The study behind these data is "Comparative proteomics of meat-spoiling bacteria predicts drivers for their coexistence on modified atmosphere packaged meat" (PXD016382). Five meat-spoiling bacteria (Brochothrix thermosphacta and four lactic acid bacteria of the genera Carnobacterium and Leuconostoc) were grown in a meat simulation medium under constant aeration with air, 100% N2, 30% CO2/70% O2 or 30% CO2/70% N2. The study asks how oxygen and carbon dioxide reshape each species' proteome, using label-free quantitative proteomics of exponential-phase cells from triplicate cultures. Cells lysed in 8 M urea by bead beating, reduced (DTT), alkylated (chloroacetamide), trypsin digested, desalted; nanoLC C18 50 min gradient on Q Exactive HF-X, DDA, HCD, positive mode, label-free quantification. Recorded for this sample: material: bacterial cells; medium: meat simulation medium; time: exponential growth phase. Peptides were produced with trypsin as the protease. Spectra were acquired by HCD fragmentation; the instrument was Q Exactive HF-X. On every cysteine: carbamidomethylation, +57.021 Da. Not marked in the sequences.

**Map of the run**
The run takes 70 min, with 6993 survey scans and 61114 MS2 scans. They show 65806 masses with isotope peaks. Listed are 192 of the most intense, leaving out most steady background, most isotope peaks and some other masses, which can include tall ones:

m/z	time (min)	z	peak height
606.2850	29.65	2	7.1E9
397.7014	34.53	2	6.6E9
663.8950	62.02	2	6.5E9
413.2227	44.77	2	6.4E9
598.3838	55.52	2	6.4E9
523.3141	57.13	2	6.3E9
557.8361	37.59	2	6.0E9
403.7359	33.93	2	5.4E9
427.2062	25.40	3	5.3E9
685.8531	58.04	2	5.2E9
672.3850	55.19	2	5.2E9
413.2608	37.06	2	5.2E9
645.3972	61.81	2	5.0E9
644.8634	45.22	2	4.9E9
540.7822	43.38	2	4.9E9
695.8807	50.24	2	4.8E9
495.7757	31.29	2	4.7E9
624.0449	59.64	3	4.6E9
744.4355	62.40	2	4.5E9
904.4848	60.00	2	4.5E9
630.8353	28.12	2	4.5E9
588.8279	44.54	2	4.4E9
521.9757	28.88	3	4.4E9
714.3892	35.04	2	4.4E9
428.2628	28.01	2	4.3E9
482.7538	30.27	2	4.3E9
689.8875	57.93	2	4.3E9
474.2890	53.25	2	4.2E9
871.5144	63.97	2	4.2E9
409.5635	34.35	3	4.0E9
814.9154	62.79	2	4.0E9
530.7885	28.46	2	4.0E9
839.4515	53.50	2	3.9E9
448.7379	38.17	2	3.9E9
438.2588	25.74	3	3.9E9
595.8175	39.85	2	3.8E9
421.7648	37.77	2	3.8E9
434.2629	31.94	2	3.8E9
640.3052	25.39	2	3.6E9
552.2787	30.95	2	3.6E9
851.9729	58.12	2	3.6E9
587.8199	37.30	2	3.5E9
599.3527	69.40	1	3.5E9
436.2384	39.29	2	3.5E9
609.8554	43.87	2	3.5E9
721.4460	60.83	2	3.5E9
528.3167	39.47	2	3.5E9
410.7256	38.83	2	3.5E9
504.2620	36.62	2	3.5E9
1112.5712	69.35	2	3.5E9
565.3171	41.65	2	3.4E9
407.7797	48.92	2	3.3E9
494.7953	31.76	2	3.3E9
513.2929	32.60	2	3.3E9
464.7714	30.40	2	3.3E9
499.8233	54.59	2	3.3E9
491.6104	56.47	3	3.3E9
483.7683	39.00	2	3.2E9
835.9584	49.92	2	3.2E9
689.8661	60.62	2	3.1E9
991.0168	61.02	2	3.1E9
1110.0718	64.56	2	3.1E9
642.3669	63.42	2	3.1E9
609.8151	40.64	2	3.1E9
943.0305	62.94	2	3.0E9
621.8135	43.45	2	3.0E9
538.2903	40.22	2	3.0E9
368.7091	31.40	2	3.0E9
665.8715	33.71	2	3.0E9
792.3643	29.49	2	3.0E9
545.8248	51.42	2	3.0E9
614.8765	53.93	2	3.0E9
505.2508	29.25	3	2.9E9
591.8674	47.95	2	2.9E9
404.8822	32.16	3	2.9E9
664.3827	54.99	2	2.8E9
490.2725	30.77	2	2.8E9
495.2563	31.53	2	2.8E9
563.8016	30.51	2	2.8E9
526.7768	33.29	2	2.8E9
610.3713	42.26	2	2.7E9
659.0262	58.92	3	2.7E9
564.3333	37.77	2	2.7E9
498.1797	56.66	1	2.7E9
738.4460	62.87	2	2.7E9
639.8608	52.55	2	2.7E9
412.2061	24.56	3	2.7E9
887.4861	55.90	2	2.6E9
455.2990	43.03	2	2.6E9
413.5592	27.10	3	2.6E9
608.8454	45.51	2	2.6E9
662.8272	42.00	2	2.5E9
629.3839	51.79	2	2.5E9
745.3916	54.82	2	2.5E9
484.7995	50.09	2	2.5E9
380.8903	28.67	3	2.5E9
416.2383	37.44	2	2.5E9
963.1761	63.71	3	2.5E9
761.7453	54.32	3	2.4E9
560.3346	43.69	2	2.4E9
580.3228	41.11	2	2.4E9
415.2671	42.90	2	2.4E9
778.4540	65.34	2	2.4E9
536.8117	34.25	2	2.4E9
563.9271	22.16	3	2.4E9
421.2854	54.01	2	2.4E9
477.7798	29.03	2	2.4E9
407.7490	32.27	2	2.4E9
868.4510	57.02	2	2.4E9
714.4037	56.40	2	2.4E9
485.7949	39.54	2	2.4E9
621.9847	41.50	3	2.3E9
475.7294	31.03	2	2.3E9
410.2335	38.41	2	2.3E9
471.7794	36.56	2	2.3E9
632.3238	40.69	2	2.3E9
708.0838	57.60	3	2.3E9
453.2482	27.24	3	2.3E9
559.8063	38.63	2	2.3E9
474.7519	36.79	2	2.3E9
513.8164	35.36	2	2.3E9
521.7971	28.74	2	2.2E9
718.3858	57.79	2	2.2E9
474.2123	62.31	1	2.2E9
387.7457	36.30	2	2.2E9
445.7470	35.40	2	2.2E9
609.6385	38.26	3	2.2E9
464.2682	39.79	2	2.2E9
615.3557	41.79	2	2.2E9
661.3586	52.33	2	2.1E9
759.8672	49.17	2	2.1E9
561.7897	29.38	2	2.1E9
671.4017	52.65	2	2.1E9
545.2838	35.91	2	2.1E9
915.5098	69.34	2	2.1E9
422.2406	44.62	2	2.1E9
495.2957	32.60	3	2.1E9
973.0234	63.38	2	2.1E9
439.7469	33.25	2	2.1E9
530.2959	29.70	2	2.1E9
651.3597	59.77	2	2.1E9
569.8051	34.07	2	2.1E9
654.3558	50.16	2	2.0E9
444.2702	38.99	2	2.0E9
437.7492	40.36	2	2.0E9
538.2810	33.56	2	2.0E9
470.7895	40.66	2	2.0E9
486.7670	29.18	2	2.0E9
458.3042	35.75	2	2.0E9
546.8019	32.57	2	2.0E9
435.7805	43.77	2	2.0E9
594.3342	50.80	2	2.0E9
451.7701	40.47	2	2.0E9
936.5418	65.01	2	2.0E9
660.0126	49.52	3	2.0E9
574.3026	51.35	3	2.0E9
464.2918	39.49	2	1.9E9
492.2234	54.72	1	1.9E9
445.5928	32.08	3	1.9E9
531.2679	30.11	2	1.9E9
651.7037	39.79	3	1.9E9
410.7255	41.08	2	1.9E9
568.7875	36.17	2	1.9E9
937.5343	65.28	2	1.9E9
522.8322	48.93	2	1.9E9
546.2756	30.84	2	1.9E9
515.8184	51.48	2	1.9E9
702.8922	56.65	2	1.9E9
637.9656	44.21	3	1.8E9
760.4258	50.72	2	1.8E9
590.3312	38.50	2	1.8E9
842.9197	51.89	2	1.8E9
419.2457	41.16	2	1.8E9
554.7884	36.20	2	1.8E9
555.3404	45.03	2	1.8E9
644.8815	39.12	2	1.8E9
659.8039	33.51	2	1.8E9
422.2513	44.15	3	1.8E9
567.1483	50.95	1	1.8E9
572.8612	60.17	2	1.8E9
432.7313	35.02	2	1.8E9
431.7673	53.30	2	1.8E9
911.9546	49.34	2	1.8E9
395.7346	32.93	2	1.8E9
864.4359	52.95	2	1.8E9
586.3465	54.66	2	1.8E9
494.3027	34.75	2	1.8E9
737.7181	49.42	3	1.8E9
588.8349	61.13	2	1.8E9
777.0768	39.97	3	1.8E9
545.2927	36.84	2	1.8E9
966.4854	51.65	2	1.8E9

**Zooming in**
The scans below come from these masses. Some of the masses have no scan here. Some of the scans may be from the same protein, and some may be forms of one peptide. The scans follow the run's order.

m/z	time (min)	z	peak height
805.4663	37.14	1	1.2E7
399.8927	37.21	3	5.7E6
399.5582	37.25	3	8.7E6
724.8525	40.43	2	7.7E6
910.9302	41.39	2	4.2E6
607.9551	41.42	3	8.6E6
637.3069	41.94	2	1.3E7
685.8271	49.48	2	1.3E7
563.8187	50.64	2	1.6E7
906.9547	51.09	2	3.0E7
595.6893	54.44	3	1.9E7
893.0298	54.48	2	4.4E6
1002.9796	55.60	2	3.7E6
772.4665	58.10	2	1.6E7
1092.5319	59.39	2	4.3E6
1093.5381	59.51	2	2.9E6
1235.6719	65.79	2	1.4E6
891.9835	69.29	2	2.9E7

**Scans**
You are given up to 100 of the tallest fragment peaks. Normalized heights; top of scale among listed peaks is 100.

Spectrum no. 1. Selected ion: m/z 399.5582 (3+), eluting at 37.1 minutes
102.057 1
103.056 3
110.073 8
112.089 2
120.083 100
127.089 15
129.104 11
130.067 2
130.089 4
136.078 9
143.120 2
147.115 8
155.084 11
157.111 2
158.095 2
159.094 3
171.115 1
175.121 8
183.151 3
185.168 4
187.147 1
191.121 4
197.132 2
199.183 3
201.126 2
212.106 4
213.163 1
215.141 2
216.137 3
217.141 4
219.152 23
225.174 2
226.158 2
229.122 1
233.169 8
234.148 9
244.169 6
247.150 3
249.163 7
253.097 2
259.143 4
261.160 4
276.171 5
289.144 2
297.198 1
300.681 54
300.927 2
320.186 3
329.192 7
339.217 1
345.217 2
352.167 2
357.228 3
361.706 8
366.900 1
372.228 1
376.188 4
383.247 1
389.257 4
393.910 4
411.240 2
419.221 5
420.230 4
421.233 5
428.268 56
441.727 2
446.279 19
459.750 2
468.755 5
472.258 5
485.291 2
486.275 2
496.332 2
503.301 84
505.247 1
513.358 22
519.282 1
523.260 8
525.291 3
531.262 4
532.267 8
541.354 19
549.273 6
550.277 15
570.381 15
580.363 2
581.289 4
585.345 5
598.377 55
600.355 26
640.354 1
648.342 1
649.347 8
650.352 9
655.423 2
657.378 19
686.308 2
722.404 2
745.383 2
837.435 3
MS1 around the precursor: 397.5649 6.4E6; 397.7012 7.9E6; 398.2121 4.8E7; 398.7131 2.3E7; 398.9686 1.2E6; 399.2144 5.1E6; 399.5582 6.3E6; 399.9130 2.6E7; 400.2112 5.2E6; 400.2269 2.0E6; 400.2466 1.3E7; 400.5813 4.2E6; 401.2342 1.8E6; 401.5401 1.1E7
Identified fragments:
- y1 +K, 147.115
- y2 +P, 244.169
- y4 +NN, 472.258
- y5 +I, 585.345
- y6 +H, 722.404
- y6^2, 361.706
- y7 +D, 837.435
- y7^2, 419.221
- y8^2 +V, 468.755
- b2 +FL, 261.160
- b7^2, 420.230
- y1-H2O, 129.104
- y1-NH3, 130.089
- y2-H2O, 226.158
- y8-H2O^2, 459.750
- a2, 233.169
- VDH internal, 352.167
- Imm-H, 110.073
- Imm-F, 120.083
Peptide call: FLVDHINNPK
Est. probability: 0.99
Other possibilities: none
Probable co-eluting peptide: RLSALGPGGLTR (3+), giving y1 175.121, y2 276.171, b3 357.228, y3 389.257, b4 428.268, y4 446.279, y5 503.301, b5 541.354, b6 598.377, y6 600.355, y7 657.378

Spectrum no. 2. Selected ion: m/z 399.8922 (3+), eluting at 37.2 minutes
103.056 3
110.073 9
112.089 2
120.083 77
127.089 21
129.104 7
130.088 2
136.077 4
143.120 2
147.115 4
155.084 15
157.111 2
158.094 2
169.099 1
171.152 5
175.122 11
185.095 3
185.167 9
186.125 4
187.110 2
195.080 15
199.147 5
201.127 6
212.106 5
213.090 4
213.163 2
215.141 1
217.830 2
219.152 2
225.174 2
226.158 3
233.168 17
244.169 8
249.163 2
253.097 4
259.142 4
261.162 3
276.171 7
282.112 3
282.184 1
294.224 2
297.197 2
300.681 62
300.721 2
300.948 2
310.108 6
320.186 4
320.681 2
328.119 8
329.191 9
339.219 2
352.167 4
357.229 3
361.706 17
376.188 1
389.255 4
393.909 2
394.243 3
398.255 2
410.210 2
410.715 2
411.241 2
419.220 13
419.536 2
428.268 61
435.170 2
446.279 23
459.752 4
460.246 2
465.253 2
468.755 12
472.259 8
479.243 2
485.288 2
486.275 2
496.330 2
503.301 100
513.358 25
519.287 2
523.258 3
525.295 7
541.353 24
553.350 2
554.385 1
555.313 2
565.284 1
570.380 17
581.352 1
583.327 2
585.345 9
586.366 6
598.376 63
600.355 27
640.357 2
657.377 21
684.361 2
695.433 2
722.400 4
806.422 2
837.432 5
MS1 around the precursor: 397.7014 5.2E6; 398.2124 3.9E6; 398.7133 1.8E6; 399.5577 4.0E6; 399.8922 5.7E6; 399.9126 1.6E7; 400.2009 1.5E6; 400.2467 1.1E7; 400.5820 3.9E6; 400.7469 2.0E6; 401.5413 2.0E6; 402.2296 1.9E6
Identified fragments:
- y1 +K, 147.115
- y2 +P, 244.169
- y4 +NN, 472.259
- y5 +I, 585.345
- y6 +H, 722.400
- y6^2, 361.706
- y7 +D, 837.432
- y7^2, 419.220
- y8^2 +V, 468.755
- y9^2 +L, 525.295
- b2 +FL, 261.162
- y1-H2O, 129.104
- y1-NH3, 130.088
- y2-H2O, 226.158
- y8-H2O^2, 459.752
- y8-NH3^2, 460.246
- a2, 233.168
- VDH internal, 352.167
- LVDH internal, 465.253
- HINN internal, 479.243
- Imm-H, 110.073
- Imm-F, 120.083
Peptide call: FLVDHINNPK selected as M+1
Est. probability: 0.99
Other possibilities: none

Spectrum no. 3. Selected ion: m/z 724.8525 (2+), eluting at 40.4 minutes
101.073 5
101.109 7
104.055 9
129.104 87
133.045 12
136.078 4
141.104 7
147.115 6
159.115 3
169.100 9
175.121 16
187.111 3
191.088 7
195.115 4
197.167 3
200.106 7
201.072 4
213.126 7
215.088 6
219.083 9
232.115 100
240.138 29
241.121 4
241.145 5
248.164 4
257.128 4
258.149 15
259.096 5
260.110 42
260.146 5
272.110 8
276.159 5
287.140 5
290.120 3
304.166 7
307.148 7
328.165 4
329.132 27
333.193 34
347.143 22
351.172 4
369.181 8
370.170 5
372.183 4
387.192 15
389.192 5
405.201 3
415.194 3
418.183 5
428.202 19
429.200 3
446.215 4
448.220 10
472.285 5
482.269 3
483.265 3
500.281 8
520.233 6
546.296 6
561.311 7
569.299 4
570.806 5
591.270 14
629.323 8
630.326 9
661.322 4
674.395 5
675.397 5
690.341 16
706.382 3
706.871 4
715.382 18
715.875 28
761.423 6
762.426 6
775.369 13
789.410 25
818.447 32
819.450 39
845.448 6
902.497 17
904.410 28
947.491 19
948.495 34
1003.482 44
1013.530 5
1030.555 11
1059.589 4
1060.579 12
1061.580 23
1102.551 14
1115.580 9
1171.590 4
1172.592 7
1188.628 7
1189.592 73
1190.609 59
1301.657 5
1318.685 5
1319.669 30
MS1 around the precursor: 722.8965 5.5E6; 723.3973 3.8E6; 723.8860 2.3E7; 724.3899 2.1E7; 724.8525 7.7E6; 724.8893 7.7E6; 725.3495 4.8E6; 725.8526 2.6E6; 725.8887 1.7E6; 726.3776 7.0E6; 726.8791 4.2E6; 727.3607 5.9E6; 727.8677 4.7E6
Identified fragments:
- y1 +R, 175.121
- y2 +E, 304.166
- y4 +LE, 546.296
- y5 +D, 661.322
- y6 +N, 775.369
- y7 +E, 904.410
- y8 +V, 1003.482
- y9 +V, 1102.551
- y10 +S, 1189.592
- b2 +CV, 260.110
- b3 +S, 347.143
- b4 +V, 446.215
- y2-NH3, 287.140
- b3-H2O, 329.132
- b4-H2O, 428.202
- a1, 133.045
- a2, 232.115
- LEE internal, 372.183
Peptide call: CVSVVENDLEER
Est. probability: 0.90
Other possibilities: none
Probable co-eluting peptide: KEELEGSLLDASR (2+), giving b2 258.149, y3 333.193, b3 387.192, y4 448.220, b4 500.281, y5 561.311, b5 629.323, y6 674.395, y7 761.423, y8 818.447, y9 947.491, y10 1060.579

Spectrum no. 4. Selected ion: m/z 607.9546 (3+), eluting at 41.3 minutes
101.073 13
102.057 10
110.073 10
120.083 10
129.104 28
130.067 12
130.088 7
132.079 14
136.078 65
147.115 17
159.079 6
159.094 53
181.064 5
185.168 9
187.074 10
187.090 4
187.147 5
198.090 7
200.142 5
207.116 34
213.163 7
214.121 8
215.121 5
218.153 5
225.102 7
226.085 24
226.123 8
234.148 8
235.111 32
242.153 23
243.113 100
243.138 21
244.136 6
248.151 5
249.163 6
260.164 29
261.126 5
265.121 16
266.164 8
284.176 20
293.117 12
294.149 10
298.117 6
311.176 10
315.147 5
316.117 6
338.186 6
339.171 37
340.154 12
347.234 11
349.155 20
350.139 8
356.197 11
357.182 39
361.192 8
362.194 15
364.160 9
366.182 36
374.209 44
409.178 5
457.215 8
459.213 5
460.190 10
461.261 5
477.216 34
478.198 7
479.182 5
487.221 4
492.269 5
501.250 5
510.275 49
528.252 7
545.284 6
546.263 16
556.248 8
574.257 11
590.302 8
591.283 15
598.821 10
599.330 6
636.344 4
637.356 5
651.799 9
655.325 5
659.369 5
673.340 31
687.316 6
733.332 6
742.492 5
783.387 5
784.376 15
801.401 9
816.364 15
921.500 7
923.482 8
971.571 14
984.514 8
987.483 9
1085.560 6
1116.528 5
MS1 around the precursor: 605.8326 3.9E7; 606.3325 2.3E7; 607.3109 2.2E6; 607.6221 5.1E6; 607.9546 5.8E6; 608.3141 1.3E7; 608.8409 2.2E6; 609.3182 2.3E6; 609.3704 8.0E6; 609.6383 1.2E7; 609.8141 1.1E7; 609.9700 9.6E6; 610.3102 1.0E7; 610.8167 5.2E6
Identified fragments:
- y1 +K, 147.115
- y2 +H, 284.176
- y3^2 +E, 207.116
- y4 +P, 510.275
- y5 +Y, 673.340
- y6 +Q, 801.401
- y7 +W, 987.483
- y8 +E, 1116.528
- y10^2 +GE, 651.799
- y11^2 +Y, 733.332
- b2 +QN, 243.113
- b3 +L, 356.197
- y1-H2O, 129.104
- y1-NH3, 130.088
- y2-H2O, 266.164
- y4-H2O, 492.269
- y5-H2O, 655.325
- y6-H2O, 783.387
- y6-NH3, 784.376
- b2-H2O, 225.102
- b2-NH3, 226.085
- b3-H2O, 338.186
- b3-NH3, 339.171
- b4-H2O, 501.250
- b6-H2O, 687.316
- b7-H2O, 816.364
- a1, 101.073
- GEE internal, 316.117
- YGE internal, 350.139
- YGEE internal, 479.182
- Imm-E, 102.057
- Imm-H, 110.073
- Imm-Y, 136.078
- Imm-W, 159.094
Peptide call: QNLYGEEWQYPEHK selected as M+1
Est. probability: 0.99
Other possibilities: none

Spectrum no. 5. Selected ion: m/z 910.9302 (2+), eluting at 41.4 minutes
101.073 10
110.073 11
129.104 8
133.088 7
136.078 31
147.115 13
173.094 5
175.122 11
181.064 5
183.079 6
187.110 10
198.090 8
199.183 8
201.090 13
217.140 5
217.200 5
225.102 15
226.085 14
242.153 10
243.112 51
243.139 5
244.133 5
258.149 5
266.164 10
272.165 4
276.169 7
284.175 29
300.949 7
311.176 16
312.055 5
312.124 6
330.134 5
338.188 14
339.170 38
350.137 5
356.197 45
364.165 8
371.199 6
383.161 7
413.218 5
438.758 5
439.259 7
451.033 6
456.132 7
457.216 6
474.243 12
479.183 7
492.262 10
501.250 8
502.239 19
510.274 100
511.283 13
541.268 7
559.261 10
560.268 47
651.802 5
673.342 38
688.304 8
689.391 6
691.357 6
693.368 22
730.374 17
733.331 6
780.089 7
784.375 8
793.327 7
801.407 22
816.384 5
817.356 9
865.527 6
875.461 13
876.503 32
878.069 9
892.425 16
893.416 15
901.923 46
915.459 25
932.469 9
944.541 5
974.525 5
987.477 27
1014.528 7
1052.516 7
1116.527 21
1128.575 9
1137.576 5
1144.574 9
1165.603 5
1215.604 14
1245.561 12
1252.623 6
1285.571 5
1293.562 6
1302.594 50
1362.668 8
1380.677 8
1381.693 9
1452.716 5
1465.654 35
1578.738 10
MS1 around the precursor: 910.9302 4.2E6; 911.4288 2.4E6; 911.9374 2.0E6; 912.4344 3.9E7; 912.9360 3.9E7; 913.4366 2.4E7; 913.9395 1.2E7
Identified fragments:
- y1 +K, 147.115
- y2 +H, 284.175
- y3 +E, 413.218
- y4 +P, 510.274
- y5 +Y, 673.342
- y6 +Q, 801.407
- y7 +W, 987.477
- y8 +E, 1116.527
- y9 +E, 1245.561
- y10 +G, 1302.594
- y10^2, 651.802
- y11 +Y, 1465.654
- y11^2, 733.331
- y12 +L, 1578.738
- b2 +QN, 243.112
- b3 +L, 356.197
- y1-H2O, 129.104
- y2-H2O, 266.164
- y4-H2O, 492.262
- y6-NH3, 784.375
- y10-NH3, 1285.571
- b2-H2O, 225.102
- b2-NH3, 226.085
- b3-H2O, 338.188
- b3-NH3, 339.170
- b4-H2O, 501.250
- b4-NH3, 502.239
- b5-NH3, 559.261
- b6-NH3, 688.304
- b7-NH3, 817.356
- b10-H2O, 1293.562
- a1, 101.073
- p-H2O^2, 901.923
- YGE internal, 350.137
- PEH internal, 364.165
- YGEE internal, 479.183
- Imm-H, 110.073
- Imm-Y, 136.078
Peptide call: QNLYGEEWQYPEHK
Est. probability: 0.99
Other possibilities: none

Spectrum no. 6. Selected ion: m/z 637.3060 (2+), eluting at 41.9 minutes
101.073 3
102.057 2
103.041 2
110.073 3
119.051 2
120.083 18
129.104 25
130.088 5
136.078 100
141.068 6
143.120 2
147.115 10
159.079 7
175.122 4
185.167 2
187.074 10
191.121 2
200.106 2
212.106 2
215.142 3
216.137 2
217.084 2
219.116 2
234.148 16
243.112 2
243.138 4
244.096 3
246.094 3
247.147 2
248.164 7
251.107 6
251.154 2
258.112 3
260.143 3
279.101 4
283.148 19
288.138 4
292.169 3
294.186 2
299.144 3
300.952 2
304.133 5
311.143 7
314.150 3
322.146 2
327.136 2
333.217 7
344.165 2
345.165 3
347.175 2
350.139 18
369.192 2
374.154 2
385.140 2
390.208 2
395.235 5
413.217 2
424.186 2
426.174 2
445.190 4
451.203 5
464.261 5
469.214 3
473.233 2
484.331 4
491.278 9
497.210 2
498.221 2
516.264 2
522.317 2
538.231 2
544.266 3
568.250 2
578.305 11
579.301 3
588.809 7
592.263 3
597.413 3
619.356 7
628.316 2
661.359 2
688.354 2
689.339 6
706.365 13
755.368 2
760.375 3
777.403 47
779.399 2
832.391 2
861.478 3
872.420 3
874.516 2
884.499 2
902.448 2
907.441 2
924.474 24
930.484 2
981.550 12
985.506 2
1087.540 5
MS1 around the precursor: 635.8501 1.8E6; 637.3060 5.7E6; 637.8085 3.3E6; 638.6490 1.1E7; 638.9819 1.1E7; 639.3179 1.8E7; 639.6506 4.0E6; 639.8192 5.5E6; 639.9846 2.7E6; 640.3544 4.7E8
Identified fragments:
- y1 +K, 147.115
- y2 +S, 234.148
- y3 +V, 333.217
- y4 +M, 464.261
- y5 +N, 578.305
- y6 +Q, 706.365
- y7 +A, 777.403
- y8 +F, 924.474
- y9 +Y, 1087.540
- b2 +AD, 187.074
- b3 +Y, 350.139
- b4 +F, 497.210
- b5 +A, 568.250
- y1-H2O, 129.104
- y1-NH3, 130.088
- y2-H2O, 216.137
- y6-H2O, 688.354
- y6-NH3, 689.339
- y7-NH3, 760.375
- y8-NH3, 907.441
- a2, 159.079
- a3, 322.146
- a4, 469.214
- FA-CO internal, 191.121
- AQ internal, 200.106
- FA internal, 219.116
- QN internal, 243.112
- NM internal, 246.094
- DY-CO internal, 251.107
- DY internal, 279.101
- YF-CO internal, 283.148
- YF internal, 311.143
- AQN internal, 314.150
- NMV internal, 345.165
- FAQ internal, 347.175
- QNM internal, 374.154
- DYF internal, 426.174
- AQNM internal, 445.190
- Imm-Q, 101.073
- Imm-F, 120.083
- Imm-Y, 136.078
Peptide call: ADYFAQNMVSK
Est. probability: 0.99
Other possibilities: none

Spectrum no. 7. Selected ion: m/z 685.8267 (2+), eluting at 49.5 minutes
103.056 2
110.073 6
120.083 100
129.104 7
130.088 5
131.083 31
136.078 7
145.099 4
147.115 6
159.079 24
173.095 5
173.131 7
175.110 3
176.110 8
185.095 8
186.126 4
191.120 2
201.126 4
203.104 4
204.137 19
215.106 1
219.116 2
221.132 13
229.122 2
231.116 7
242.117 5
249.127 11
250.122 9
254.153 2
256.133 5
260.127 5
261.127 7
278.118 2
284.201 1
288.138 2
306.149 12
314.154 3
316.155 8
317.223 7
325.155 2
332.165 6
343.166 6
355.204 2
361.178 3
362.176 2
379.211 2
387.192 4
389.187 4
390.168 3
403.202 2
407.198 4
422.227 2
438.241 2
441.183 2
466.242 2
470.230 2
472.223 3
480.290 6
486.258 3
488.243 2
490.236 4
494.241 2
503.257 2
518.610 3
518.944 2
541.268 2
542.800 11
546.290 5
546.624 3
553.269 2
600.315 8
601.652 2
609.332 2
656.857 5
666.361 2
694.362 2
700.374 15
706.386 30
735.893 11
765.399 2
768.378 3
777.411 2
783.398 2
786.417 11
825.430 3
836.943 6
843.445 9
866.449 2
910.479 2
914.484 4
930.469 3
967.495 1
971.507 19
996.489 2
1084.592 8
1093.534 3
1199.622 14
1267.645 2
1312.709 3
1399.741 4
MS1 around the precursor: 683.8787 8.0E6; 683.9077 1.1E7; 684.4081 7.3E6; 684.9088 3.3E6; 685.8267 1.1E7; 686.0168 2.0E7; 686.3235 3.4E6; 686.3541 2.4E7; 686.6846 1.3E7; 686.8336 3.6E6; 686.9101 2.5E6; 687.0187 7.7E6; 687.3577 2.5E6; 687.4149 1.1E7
Identified fragments:
- y1 +K, 147.115
- y5, 541.268
- y7 +LE, 783.398
- y8 +F, 930.469
- y9 +Y, 1093.534
- b2 +NY, 278.118
- b3 +Y, 441.183
- y1-H2O, 129.104
- y1-NH3, 130.088
- y4-NH3, 361.178
- a2, 250.122
- YFLE internal, 553.269
- Imm-F, 120.083
- Imm-Y, 136.078
Peptide call: NYYFLEYGSSK
Est. probability: 0.99
Other possibilities: none

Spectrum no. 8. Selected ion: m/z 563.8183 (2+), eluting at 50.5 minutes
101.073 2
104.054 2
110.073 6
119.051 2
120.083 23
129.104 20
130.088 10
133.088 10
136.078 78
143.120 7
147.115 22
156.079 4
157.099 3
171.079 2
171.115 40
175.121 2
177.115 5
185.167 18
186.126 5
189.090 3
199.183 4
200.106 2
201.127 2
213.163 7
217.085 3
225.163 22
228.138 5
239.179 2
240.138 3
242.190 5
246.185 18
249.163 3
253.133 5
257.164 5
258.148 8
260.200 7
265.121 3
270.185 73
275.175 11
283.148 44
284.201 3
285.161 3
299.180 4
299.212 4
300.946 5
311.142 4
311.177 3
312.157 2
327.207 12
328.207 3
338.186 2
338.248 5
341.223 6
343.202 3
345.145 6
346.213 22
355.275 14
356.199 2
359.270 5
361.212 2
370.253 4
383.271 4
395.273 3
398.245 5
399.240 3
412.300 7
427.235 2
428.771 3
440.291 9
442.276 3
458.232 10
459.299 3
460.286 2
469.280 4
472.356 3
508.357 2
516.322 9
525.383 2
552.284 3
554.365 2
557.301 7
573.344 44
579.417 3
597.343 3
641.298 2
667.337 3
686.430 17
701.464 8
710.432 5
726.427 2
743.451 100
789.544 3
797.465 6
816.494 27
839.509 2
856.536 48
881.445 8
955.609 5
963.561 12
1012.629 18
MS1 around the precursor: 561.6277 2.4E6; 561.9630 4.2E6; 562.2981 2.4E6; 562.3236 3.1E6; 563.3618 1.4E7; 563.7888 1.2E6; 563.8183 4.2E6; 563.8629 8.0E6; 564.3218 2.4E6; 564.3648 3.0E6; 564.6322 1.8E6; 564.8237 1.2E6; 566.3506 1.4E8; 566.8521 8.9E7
Identified fragments:
- y1 +K, 147.115
- y2 +L, 260.200
- y3 +V, 359.270
- y4 +L, 472.356
- y6 +TQ, 701.464
- y7 +D, 816.494
- y8 +F, 963.561
- b2 +YF, 311.142
- y1-H2O, 129.104
- y1-NH3, 130.088
- y2-H2O, 242.190
- a2, 283.148
- QLV internal, 341.223
- TQL internal, 343.202
- DTQ internal, 345.145
- DTQL internal, 458.232
- Imm-Q, 101.073
- Imm-F, 120.083
- Imm-Y, 136.078
Peptide call: YFDTQLVLK
Est. probability: 0.99
Other possibilities: none
Probable co-eluting peptide: IGVIGLGGIAQK (2+), giving b2 171.115, b3 270.185, y2 275.175, y3 346.213, b4 383.271, b5 440.291, y4 459.299, y5 516.322, y6 573.344, y7 686.430, y8 743.451, y9 856.536, y10 955.609, y11 1012.629

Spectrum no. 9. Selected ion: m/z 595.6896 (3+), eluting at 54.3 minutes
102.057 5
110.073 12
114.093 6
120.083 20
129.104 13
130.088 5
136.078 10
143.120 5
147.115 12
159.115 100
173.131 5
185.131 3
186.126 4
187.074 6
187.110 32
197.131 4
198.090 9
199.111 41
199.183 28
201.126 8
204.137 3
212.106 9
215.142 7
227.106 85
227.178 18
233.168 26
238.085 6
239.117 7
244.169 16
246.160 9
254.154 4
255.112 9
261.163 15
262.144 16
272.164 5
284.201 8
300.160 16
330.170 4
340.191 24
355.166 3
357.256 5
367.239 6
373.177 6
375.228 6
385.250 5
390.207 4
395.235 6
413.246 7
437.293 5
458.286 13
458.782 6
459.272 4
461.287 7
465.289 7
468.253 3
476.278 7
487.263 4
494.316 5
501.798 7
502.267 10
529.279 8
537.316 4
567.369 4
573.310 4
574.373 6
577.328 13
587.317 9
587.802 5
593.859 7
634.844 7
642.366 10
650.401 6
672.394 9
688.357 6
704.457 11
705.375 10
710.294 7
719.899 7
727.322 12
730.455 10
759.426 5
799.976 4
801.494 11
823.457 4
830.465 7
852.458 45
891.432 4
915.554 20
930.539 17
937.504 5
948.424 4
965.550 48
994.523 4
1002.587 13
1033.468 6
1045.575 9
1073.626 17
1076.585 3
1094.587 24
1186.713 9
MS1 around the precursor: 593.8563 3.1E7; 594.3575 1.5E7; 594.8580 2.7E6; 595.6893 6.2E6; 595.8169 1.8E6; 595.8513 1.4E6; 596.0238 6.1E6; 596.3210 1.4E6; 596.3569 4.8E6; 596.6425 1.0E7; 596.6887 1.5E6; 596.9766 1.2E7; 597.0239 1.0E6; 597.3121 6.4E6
Identified fragments:
- y1 +K, 147.115
- y2 +P, 244.169
- y3 +L, 357.256
- y4 +H, 494.316
- y6 +PI, 704.457
- y8 +PN, 915.554
- y9 +S, 1002.587
- y9^2, 501.798
- y10 +A, 1073.626
- y10^2, 537.316
- y11 +L, 1186.713
- y11^2, 593.859
- y12^2 +I, 650.401
- y15^2 +EGI, 799.976
- b2 +SV, 187.110
- b4 +EG, 373.177
- y1-H2O, 129.104
- y1-NH3, 130.088
- b4-H2O, 355.166
- b5-H2O, 468.253
- a2, 159.115
- LAS-H2O internal, 254.154
- LAS internal, 272.164
- GII internal, 284.201
- EGI internal, 300.160
- ILAS internal, 385.250
- EGII internal, 413.246
- PNPIHL internal, 672.394
- Imm-E, 102.057
- Imm-H, 110.073
Peptide call: SVEGIILASPNPIHLPK
Est. probability: 0.99
Other possibilities: none

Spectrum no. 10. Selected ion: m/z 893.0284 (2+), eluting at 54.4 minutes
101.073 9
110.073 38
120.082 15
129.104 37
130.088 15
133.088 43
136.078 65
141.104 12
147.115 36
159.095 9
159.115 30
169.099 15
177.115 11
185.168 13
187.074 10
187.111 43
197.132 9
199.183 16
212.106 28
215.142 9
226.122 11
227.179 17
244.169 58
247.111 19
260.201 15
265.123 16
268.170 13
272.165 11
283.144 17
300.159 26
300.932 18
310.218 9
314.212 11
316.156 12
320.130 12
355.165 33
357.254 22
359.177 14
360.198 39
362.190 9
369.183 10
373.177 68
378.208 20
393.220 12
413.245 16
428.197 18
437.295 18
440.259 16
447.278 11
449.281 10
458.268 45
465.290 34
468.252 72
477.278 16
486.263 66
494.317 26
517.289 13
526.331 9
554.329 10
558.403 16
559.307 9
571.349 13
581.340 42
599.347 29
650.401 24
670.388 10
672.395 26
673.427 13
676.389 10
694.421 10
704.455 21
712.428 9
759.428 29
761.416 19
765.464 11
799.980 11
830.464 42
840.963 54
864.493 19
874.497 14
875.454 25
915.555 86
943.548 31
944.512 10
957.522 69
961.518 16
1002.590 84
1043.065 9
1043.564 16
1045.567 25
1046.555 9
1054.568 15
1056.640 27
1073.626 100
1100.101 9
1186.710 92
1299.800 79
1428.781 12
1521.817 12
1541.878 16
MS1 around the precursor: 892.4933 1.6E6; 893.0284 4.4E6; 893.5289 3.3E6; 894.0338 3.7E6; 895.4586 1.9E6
Same neutral mass as scan 9, at another charge and at about the same time. The peaks in common include that scan's y4, y6, y8, y9, y10, y11, y12^2 and y15^2.
Identified fragments:
- y1 +K, 147.115
- y2 +P, 244.169
- y3 +L, 357.254
- y4 +H, 494.317
- y6 +PI, 704.455
- y8 +PN, 915.555
- y9 +S, 1002.590
- y10 +A, 1073.626
- y11 +L, 1186.710
- y12 +I, 1299.800
- y12^2, 650.401
- y15^2 +EGI, 799.980
- b2 +SV, 187.111
- b3 +E, 316.156
- b4 +G, 373.177
- b5 +I, 486.263
- b6 +I, 599.347
- b7 +L, 712.428
- b15, 1541.878
- y1-H2O, 129.104
- y1-NH3, 130.088
- b2-H2O, 169.099
- b4-H2O, 355.165
- b5-H2O, 468.252
- b6-H2O, 581.340
- b7-H2O, 694.421
- b8-H2O, 765.464
- a2, 159.115
- a5, 458.268
- a6, 571.349
- EG internal, 187.074
- II-CO internal, 199.183
- PN internal, 212.106
- II internal, 227.179
- LAS internal, 272.165
- EGI internal, 300.159
- EGII internal, 413.245
- PNPIH internal, 559.307
- PNPIHL internal, 672.395
- Imm-H, 110.073
Peptide call: SVEGIILASPNPIHLPK
Est. probability: 0.99
Other possibilities: none

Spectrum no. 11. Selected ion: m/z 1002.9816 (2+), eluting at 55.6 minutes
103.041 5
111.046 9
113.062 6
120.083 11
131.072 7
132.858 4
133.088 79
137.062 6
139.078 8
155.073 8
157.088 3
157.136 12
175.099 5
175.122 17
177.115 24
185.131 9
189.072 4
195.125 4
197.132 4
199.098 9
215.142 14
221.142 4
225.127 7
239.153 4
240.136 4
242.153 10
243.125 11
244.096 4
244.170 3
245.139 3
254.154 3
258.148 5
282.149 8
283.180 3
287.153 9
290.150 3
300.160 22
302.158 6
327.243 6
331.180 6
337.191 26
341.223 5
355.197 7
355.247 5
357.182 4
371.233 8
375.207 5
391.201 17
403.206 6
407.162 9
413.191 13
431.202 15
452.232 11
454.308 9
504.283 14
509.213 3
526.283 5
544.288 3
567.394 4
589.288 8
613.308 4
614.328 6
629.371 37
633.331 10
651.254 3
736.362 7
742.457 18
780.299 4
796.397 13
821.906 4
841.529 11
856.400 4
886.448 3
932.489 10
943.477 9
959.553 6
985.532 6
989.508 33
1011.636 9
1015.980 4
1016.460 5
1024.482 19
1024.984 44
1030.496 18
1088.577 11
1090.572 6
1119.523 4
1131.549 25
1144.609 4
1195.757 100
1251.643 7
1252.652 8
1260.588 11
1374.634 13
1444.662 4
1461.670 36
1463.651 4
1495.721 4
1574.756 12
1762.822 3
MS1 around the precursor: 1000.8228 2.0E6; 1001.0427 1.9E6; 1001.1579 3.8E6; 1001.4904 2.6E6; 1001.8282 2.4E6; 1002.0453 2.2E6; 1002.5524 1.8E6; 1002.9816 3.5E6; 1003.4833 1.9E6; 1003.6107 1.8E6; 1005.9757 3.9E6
Identified fragments:
- y1 +R, 175.122
- y2 +D, 290.150
- y3 +T, 391.201
- y4 +I, 504.283
- y5 +E, 633.331
- y6 +Y, 796.397
- y8 +SF, 1030.496
- y9 +T, 1131.549
- y10 +E, 1260.588
- y11 +N, 1374.634
- y12 +S, 1461.670
- y13 +L, 1574.756
- y15 +GM, 1762.822
- b3 +EIG, 300.160
- b4 +M, 431.202
- b5 +L, 544.288
- b2-H2O, 225.127
- b3-H2O, 282.149
- b4-H2O, 413.191
- b6-H2O, 613.308
- b8-H2O, 856.400
- a2, 215.142
- a4, 403.206
- IGM internal, 302.158
- Imm-F, 120.083
Peptide call: EIGMLSNETSFYEITDR
Est. probability: 0.99
Other possibilities: none

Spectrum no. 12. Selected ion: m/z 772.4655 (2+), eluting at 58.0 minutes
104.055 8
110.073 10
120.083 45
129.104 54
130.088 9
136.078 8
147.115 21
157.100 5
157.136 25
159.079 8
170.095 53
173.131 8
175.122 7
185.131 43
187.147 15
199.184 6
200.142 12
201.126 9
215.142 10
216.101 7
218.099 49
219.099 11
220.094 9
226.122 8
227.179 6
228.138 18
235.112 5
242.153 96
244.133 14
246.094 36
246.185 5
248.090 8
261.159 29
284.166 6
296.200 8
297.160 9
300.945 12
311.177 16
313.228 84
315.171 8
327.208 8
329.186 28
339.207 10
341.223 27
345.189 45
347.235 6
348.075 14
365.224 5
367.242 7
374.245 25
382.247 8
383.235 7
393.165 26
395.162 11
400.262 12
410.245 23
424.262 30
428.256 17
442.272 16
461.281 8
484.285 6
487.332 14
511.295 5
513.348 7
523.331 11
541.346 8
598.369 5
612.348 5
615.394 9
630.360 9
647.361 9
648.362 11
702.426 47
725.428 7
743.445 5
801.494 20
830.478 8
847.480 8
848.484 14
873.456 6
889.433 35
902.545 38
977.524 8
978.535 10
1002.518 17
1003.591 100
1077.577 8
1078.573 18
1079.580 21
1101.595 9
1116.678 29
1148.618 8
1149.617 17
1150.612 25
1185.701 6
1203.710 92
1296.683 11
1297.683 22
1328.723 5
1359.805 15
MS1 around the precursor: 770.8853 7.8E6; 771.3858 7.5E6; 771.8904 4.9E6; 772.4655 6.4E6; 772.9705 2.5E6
Identified fragments:
- y1 +K, 147.115
- y2 +N, 261.159
- y3 +L, 374.245
- y4 +I, 487.332
- y5 +Q, 615.394
- y6 +S, 702.426
- y7 +V, 801.494
- y8 +T, 902.545
- y9 +T, 1003.591
- y10 +I, 1116.678
- y11 +S, 1203.710
- y13 +GV, 1359.805
- b2 +LA, 185.131
- b3 +G, 242.153
- b4 +V, 341.223
- b5 +S, 428.256
- b6 +I, 541.346
- b8 +TT, 743.445
- y1-H2O, 129.104
- y1-NH3, 130.088
- y2-NH3, 244.133
- y5-NH3, 598.369
- y11-H2O, 1185.701
- b5-H2O, 410.245
- b6-H2O, 523.331
- b8-H2O, 725.428
- a2, 157.136
- a4, 313.228
- a5, 400.262
- a6, 513.348
- AGV internal, 228.138
- VSQ-H2O internal, 297.160
- SQI-H2O internal, 311.177
- VSQ internal, 315.171
- SQI internal, 329.186
- SQIL internal, 442.272
Peptide call: LAGVSITTVSQILNK
Est. probability: 0.99
Other possibilities: none
Probable co-eluting peptide: NMFATESIWNSIK (2+), giving b2 246.094, y3 347.235, b3 393.165, y4 461.281, y5 647.361, y7 847.480, y9 1077.577, y10 1148.618

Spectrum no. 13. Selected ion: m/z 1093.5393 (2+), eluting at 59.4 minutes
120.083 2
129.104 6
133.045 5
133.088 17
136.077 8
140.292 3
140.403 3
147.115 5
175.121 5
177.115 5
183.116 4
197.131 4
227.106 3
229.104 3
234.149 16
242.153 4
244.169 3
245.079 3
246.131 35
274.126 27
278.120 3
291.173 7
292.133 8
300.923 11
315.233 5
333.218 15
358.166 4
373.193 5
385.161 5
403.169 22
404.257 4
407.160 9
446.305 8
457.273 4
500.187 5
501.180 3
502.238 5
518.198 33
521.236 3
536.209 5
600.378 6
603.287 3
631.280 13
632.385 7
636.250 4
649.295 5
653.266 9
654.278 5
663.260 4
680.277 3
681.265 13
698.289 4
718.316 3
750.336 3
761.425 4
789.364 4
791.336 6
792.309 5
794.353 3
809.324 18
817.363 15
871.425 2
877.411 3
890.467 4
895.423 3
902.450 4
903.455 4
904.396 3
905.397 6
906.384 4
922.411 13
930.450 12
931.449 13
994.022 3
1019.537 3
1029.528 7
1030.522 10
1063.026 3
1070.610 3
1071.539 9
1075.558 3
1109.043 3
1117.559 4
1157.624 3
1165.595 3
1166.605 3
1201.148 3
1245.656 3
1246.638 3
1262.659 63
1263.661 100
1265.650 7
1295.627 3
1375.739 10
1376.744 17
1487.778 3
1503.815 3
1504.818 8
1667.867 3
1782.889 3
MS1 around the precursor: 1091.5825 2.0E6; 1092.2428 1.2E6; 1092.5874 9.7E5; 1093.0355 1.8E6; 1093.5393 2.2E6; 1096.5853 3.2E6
Identified fragments:
- y1 +K, 147.115
- y2 +S, 234.149
- y3 +V, 333.218
- y4 +I, 446.305
- y5 +W, 632.385
- y6 +E, 761.425
- y7 +E, 890.467
- y9 +FQ, 1165.595
- y10 +P, 1262.659
- y11 +I, 1375.739
- y12 +Q, 1503.815
- b2 +CL, 274.126
- b3 +E, 403.169
- b4 +D, 518.198
- b5 +Y, 681.265
- b6 +Q, 809.324
- b7 +I, 922.411
- y1-H2O, 129.104
- b3-H2O, 385.161
- b4-H2O, 500.187
- b5-H2O, 663.260
- b7-H2O, 904.396
- a1, 133.045
- a2, 246.131
- a5, 653.266
- LED internal, 358.166
- PFQ internal, 373.193
- DYQ internal, 407.160
- PFQE internal, 502.238
- EDYQ internal, 536.209
- PFQEE internal, 631.280
- PFQEEW internal, 817.363
- Imm-F, 120.083
- Imm-Y, 136.077
- b7-H2O isotope, 905.397
- y9 isotope, 1166.605
- y10 isotope, 1263.661
- y11 isotope, 1376.744
- y12 isotope, 1504.818
Peptide call: CLEDYQIPFQEEWIVSK selected as M+2
Est. probability: 0.99
Other possibilities: none

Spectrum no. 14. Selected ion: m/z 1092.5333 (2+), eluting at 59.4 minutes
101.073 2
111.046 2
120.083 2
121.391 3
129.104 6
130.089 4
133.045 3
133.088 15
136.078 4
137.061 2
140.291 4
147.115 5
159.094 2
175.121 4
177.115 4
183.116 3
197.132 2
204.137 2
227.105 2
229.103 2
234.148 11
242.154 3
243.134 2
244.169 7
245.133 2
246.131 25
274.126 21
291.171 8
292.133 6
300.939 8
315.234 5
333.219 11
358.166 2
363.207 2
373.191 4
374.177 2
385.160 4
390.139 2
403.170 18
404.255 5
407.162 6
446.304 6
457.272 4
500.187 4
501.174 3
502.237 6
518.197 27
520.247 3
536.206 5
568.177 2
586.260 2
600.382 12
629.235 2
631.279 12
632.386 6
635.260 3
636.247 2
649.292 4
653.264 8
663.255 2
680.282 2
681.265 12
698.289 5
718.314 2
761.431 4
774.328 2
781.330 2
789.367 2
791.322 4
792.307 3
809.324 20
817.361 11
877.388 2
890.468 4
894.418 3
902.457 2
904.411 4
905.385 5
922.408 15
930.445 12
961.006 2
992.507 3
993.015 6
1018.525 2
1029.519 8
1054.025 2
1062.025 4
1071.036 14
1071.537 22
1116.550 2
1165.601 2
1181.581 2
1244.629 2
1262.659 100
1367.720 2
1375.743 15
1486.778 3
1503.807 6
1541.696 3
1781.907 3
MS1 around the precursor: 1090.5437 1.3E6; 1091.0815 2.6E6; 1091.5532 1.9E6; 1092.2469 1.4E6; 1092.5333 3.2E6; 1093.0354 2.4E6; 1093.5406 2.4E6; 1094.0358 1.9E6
Identified fragments:
- y1 +K, 147.115
- y2 +S, 234.148
- y3 +V, 333.219
- y4 +I, 446.304
- y5 +W, 632.386
- y6 +E, 761.431
- y7 +E, 890.468
- y8 +Q, 1018.525
- y9 +F, 1165.601
- y10 +P, 1262.659
- y11 +I, 1375.743
- y12 +Q, 1503.807
- y14 +DY, 1781.907
- b2 +CL, 274.126
- b3 +E, 403.170
- b4 +D, 518.197
- b5 +Y, 681.265
- b6 +Q, 809.324
- b7 +I, 922.408
- y1-H2O, 129.104
- y1-NH3, 130.089
- y12-NH3, 1486.778
- b3-H2O, 385.160
- b4-H2O, 500.187
- b5-H2O, 663.255
- b6-H2O, 791.322
- b7-NH3, 905.385
- a1, 133.045
- a2, 246.131
- a6, 781.330
- a7, 894.418
- QI internal, 242.154
- PF internal, 245.133
- YQ internal, 292.133
- LED internal, 358.166
- PFQ internal, 373.191
- DYQ internal, 407.162
- PFQE internal, 502.237
- DYQI internal, 520.247
- EDYQ internal, 536.206
- PFQEE internal, 631.279
- PFQEEW internal, 817.361
- Imm-Q, 101.073
- Imm-F, 120.083
- Imm-Y, 136.078
- Imm-W, 159.094
Peptide call: CLEDYQIPFQEEWIVSK
Est. probability: 0.99
Other possibilities: none

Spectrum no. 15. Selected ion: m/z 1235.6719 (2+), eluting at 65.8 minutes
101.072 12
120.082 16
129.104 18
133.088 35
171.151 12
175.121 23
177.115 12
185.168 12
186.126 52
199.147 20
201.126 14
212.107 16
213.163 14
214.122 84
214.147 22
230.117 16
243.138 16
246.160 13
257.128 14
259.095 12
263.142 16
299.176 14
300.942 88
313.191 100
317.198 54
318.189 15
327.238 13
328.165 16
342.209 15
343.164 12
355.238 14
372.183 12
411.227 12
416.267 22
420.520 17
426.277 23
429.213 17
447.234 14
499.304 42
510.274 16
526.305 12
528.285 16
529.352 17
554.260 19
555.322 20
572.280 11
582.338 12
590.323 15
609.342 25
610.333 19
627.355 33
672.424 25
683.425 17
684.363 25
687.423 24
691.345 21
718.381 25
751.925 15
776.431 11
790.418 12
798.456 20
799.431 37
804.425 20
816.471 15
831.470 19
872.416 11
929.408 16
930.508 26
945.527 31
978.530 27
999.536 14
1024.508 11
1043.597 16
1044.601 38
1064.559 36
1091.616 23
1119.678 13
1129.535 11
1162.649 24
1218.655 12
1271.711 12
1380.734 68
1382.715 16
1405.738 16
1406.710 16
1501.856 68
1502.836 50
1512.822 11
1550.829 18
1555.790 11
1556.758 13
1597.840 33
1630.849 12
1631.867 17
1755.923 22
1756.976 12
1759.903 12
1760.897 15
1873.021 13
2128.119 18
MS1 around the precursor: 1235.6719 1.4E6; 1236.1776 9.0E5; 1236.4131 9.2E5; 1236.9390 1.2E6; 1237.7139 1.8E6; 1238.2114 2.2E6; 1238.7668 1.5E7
Identified fragments: none
Peptide call: no peptide assigned

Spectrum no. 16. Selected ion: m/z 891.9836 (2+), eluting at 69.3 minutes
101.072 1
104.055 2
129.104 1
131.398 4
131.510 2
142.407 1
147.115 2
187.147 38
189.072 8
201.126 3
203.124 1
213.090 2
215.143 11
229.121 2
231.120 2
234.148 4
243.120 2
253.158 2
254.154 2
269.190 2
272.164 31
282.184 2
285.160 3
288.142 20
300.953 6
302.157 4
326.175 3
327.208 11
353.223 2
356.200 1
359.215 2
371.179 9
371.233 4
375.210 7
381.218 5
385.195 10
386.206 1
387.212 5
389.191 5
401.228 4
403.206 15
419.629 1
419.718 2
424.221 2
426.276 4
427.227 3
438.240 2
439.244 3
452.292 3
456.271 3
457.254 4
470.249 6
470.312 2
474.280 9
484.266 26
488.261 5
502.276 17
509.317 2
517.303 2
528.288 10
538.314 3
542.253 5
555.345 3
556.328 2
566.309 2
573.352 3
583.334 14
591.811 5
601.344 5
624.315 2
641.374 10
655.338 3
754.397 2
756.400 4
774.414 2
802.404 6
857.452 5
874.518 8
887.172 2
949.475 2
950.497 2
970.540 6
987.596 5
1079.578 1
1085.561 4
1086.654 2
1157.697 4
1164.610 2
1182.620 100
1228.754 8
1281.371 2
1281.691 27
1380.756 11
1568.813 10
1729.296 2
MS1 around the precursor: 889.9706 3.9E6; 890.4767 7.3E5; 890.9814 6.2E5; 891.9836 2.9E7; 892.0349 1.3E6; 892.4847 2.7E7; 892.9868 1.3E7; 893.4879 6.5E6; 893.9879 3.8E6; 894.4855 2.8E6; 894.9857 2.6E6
Identified fragments:
- y1 +K, 147.115
- y2 +S, 234.148
- y3 +F, 381.218
- y4 +F, 528.288
- y5 +L, 641.374
- y6 +D, 756.400
- y7 +T, 857.452
- y8 +I, 970.540
- y9 +D, 1085.561
- y10 +P, 1182.620
- y10^2, 591.811
- y11 +V, 1281.691
- y12 +V, 1380.756
- y14 +GM, 1568.813
- b2 +TI, 215.143
- b3 +G, 272.164
- b4 +M, 403.206
- b5 +V, 502.276
- b6 +V, 601.344
- y1-H2O, 129.104
- y10-H2O, 1164.610
- b3-H2O, 254.154
- b4-H2O, 385.195
- b5-H2O, 484.266
- b6-H2O, 583.334
- a2, 187.147
- a4, 375.210
- a5, 474.280
- a6, 573.352
- GM internal, 189.072
- DI-CO internal, 201.126
- MV-CO internal, 203.124
- PD internal, 213.090
- DI internal, 229.121
- MV internal, 231.120
- GMV internal, 288.142
- IGM internal, 302.157
- PDI internal, 326.175
- GMVV internal, 387.212
- IGMV internal, 401.228
- PDIT internal, 427.227
- PDITD internal, 542.253
- PDITDL internal, 655.338
- Imm-M, 104.055
Peptide call: TIGMVVPDITDLFFSK
Est. probability: 0.99
Other possibilities: none

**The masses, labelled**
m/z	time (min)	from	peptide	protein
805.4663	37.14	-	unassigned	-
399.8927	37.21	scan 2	FLVDHINNPK selected as M+1	LacI family transcriptional regulator (A0A2R8A2K4)
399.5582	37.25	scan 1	FLVDHINNPK	LacI family transcriptional regulator (A0A2R8A2K4)
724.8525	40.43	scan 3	CVSVVENDLEER	Uncharacterized protein (A0AAW8RBD8)
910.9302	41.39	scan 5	QNLYGEEWQYPEHK	Uncharacterized protein (A0AAW8RBD8)
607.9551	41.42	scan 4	QNLYGEEWQYPEHK selected as M+1	Uncharacterized protein (A0AAW8RBD8)
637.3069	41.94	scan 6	ADYFAQNMVSK	LacI family transcriptional regulator (A0A2R8A2K4)
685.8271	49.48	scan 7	NYYFLEYGSSK	Uncharacterized protein (A0AAW8RBD8)
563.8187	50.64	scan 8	YFDTQLVLK	LacI family transcriptional regulator (A0A2R8A2K4)
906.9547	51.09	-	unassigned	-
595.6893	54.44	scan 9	SVEGIILASPNPIHLPK	LacI family transcriptional regulator (A0A2R8A2K4)
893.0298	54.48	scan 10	SVEGIILASPNPIHLPK	LacI family transcriptional regulator (A0A2R8A2K4)
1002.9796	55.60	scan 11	EIGMLSNETSFYEITDR	LacI family transcriptional regulator (A0A2R8A2K4)
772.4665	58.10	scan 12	LAGVSITTVSQILNK	LacI family transcriptional regulator (A0A2R8A2K4)
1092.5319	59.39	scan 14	CLEDYQIPFQEEWIVSK	LacI family transcriptional regulator (A0A2R8A2K4)
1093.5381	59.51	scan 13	CLEDYQIPFQEEWIVSK selected as M+2	LacI family transcriptional regulator (A0A2R8A2K4)
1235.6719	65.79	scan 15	unassigned	-
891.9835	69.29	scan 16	TIGMVVPDITDLFFSK	LacI family transcriptional regulator (A0A2R8A2K4)

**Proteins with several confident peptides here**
- Scans 1, 2, 6, 8, 9, 10, 11, 12, 13, 14 and 16: 8 peptides of LacI family transcriptional regulator (CKN69_06000, A0A2R8A2K4). These scans cover residues 11-25, 49-59, 63-78, 117-133, 182-198, 205-221, 304-313 and 320-328 of its 337 residues.
- Scans 3, 4, 5 and 7: 3 peptides of Uncharacterized protein (MX635_04245, A0AAW8RBD8). These scans cover residues 3-25 and 56-69 of its 114 residues.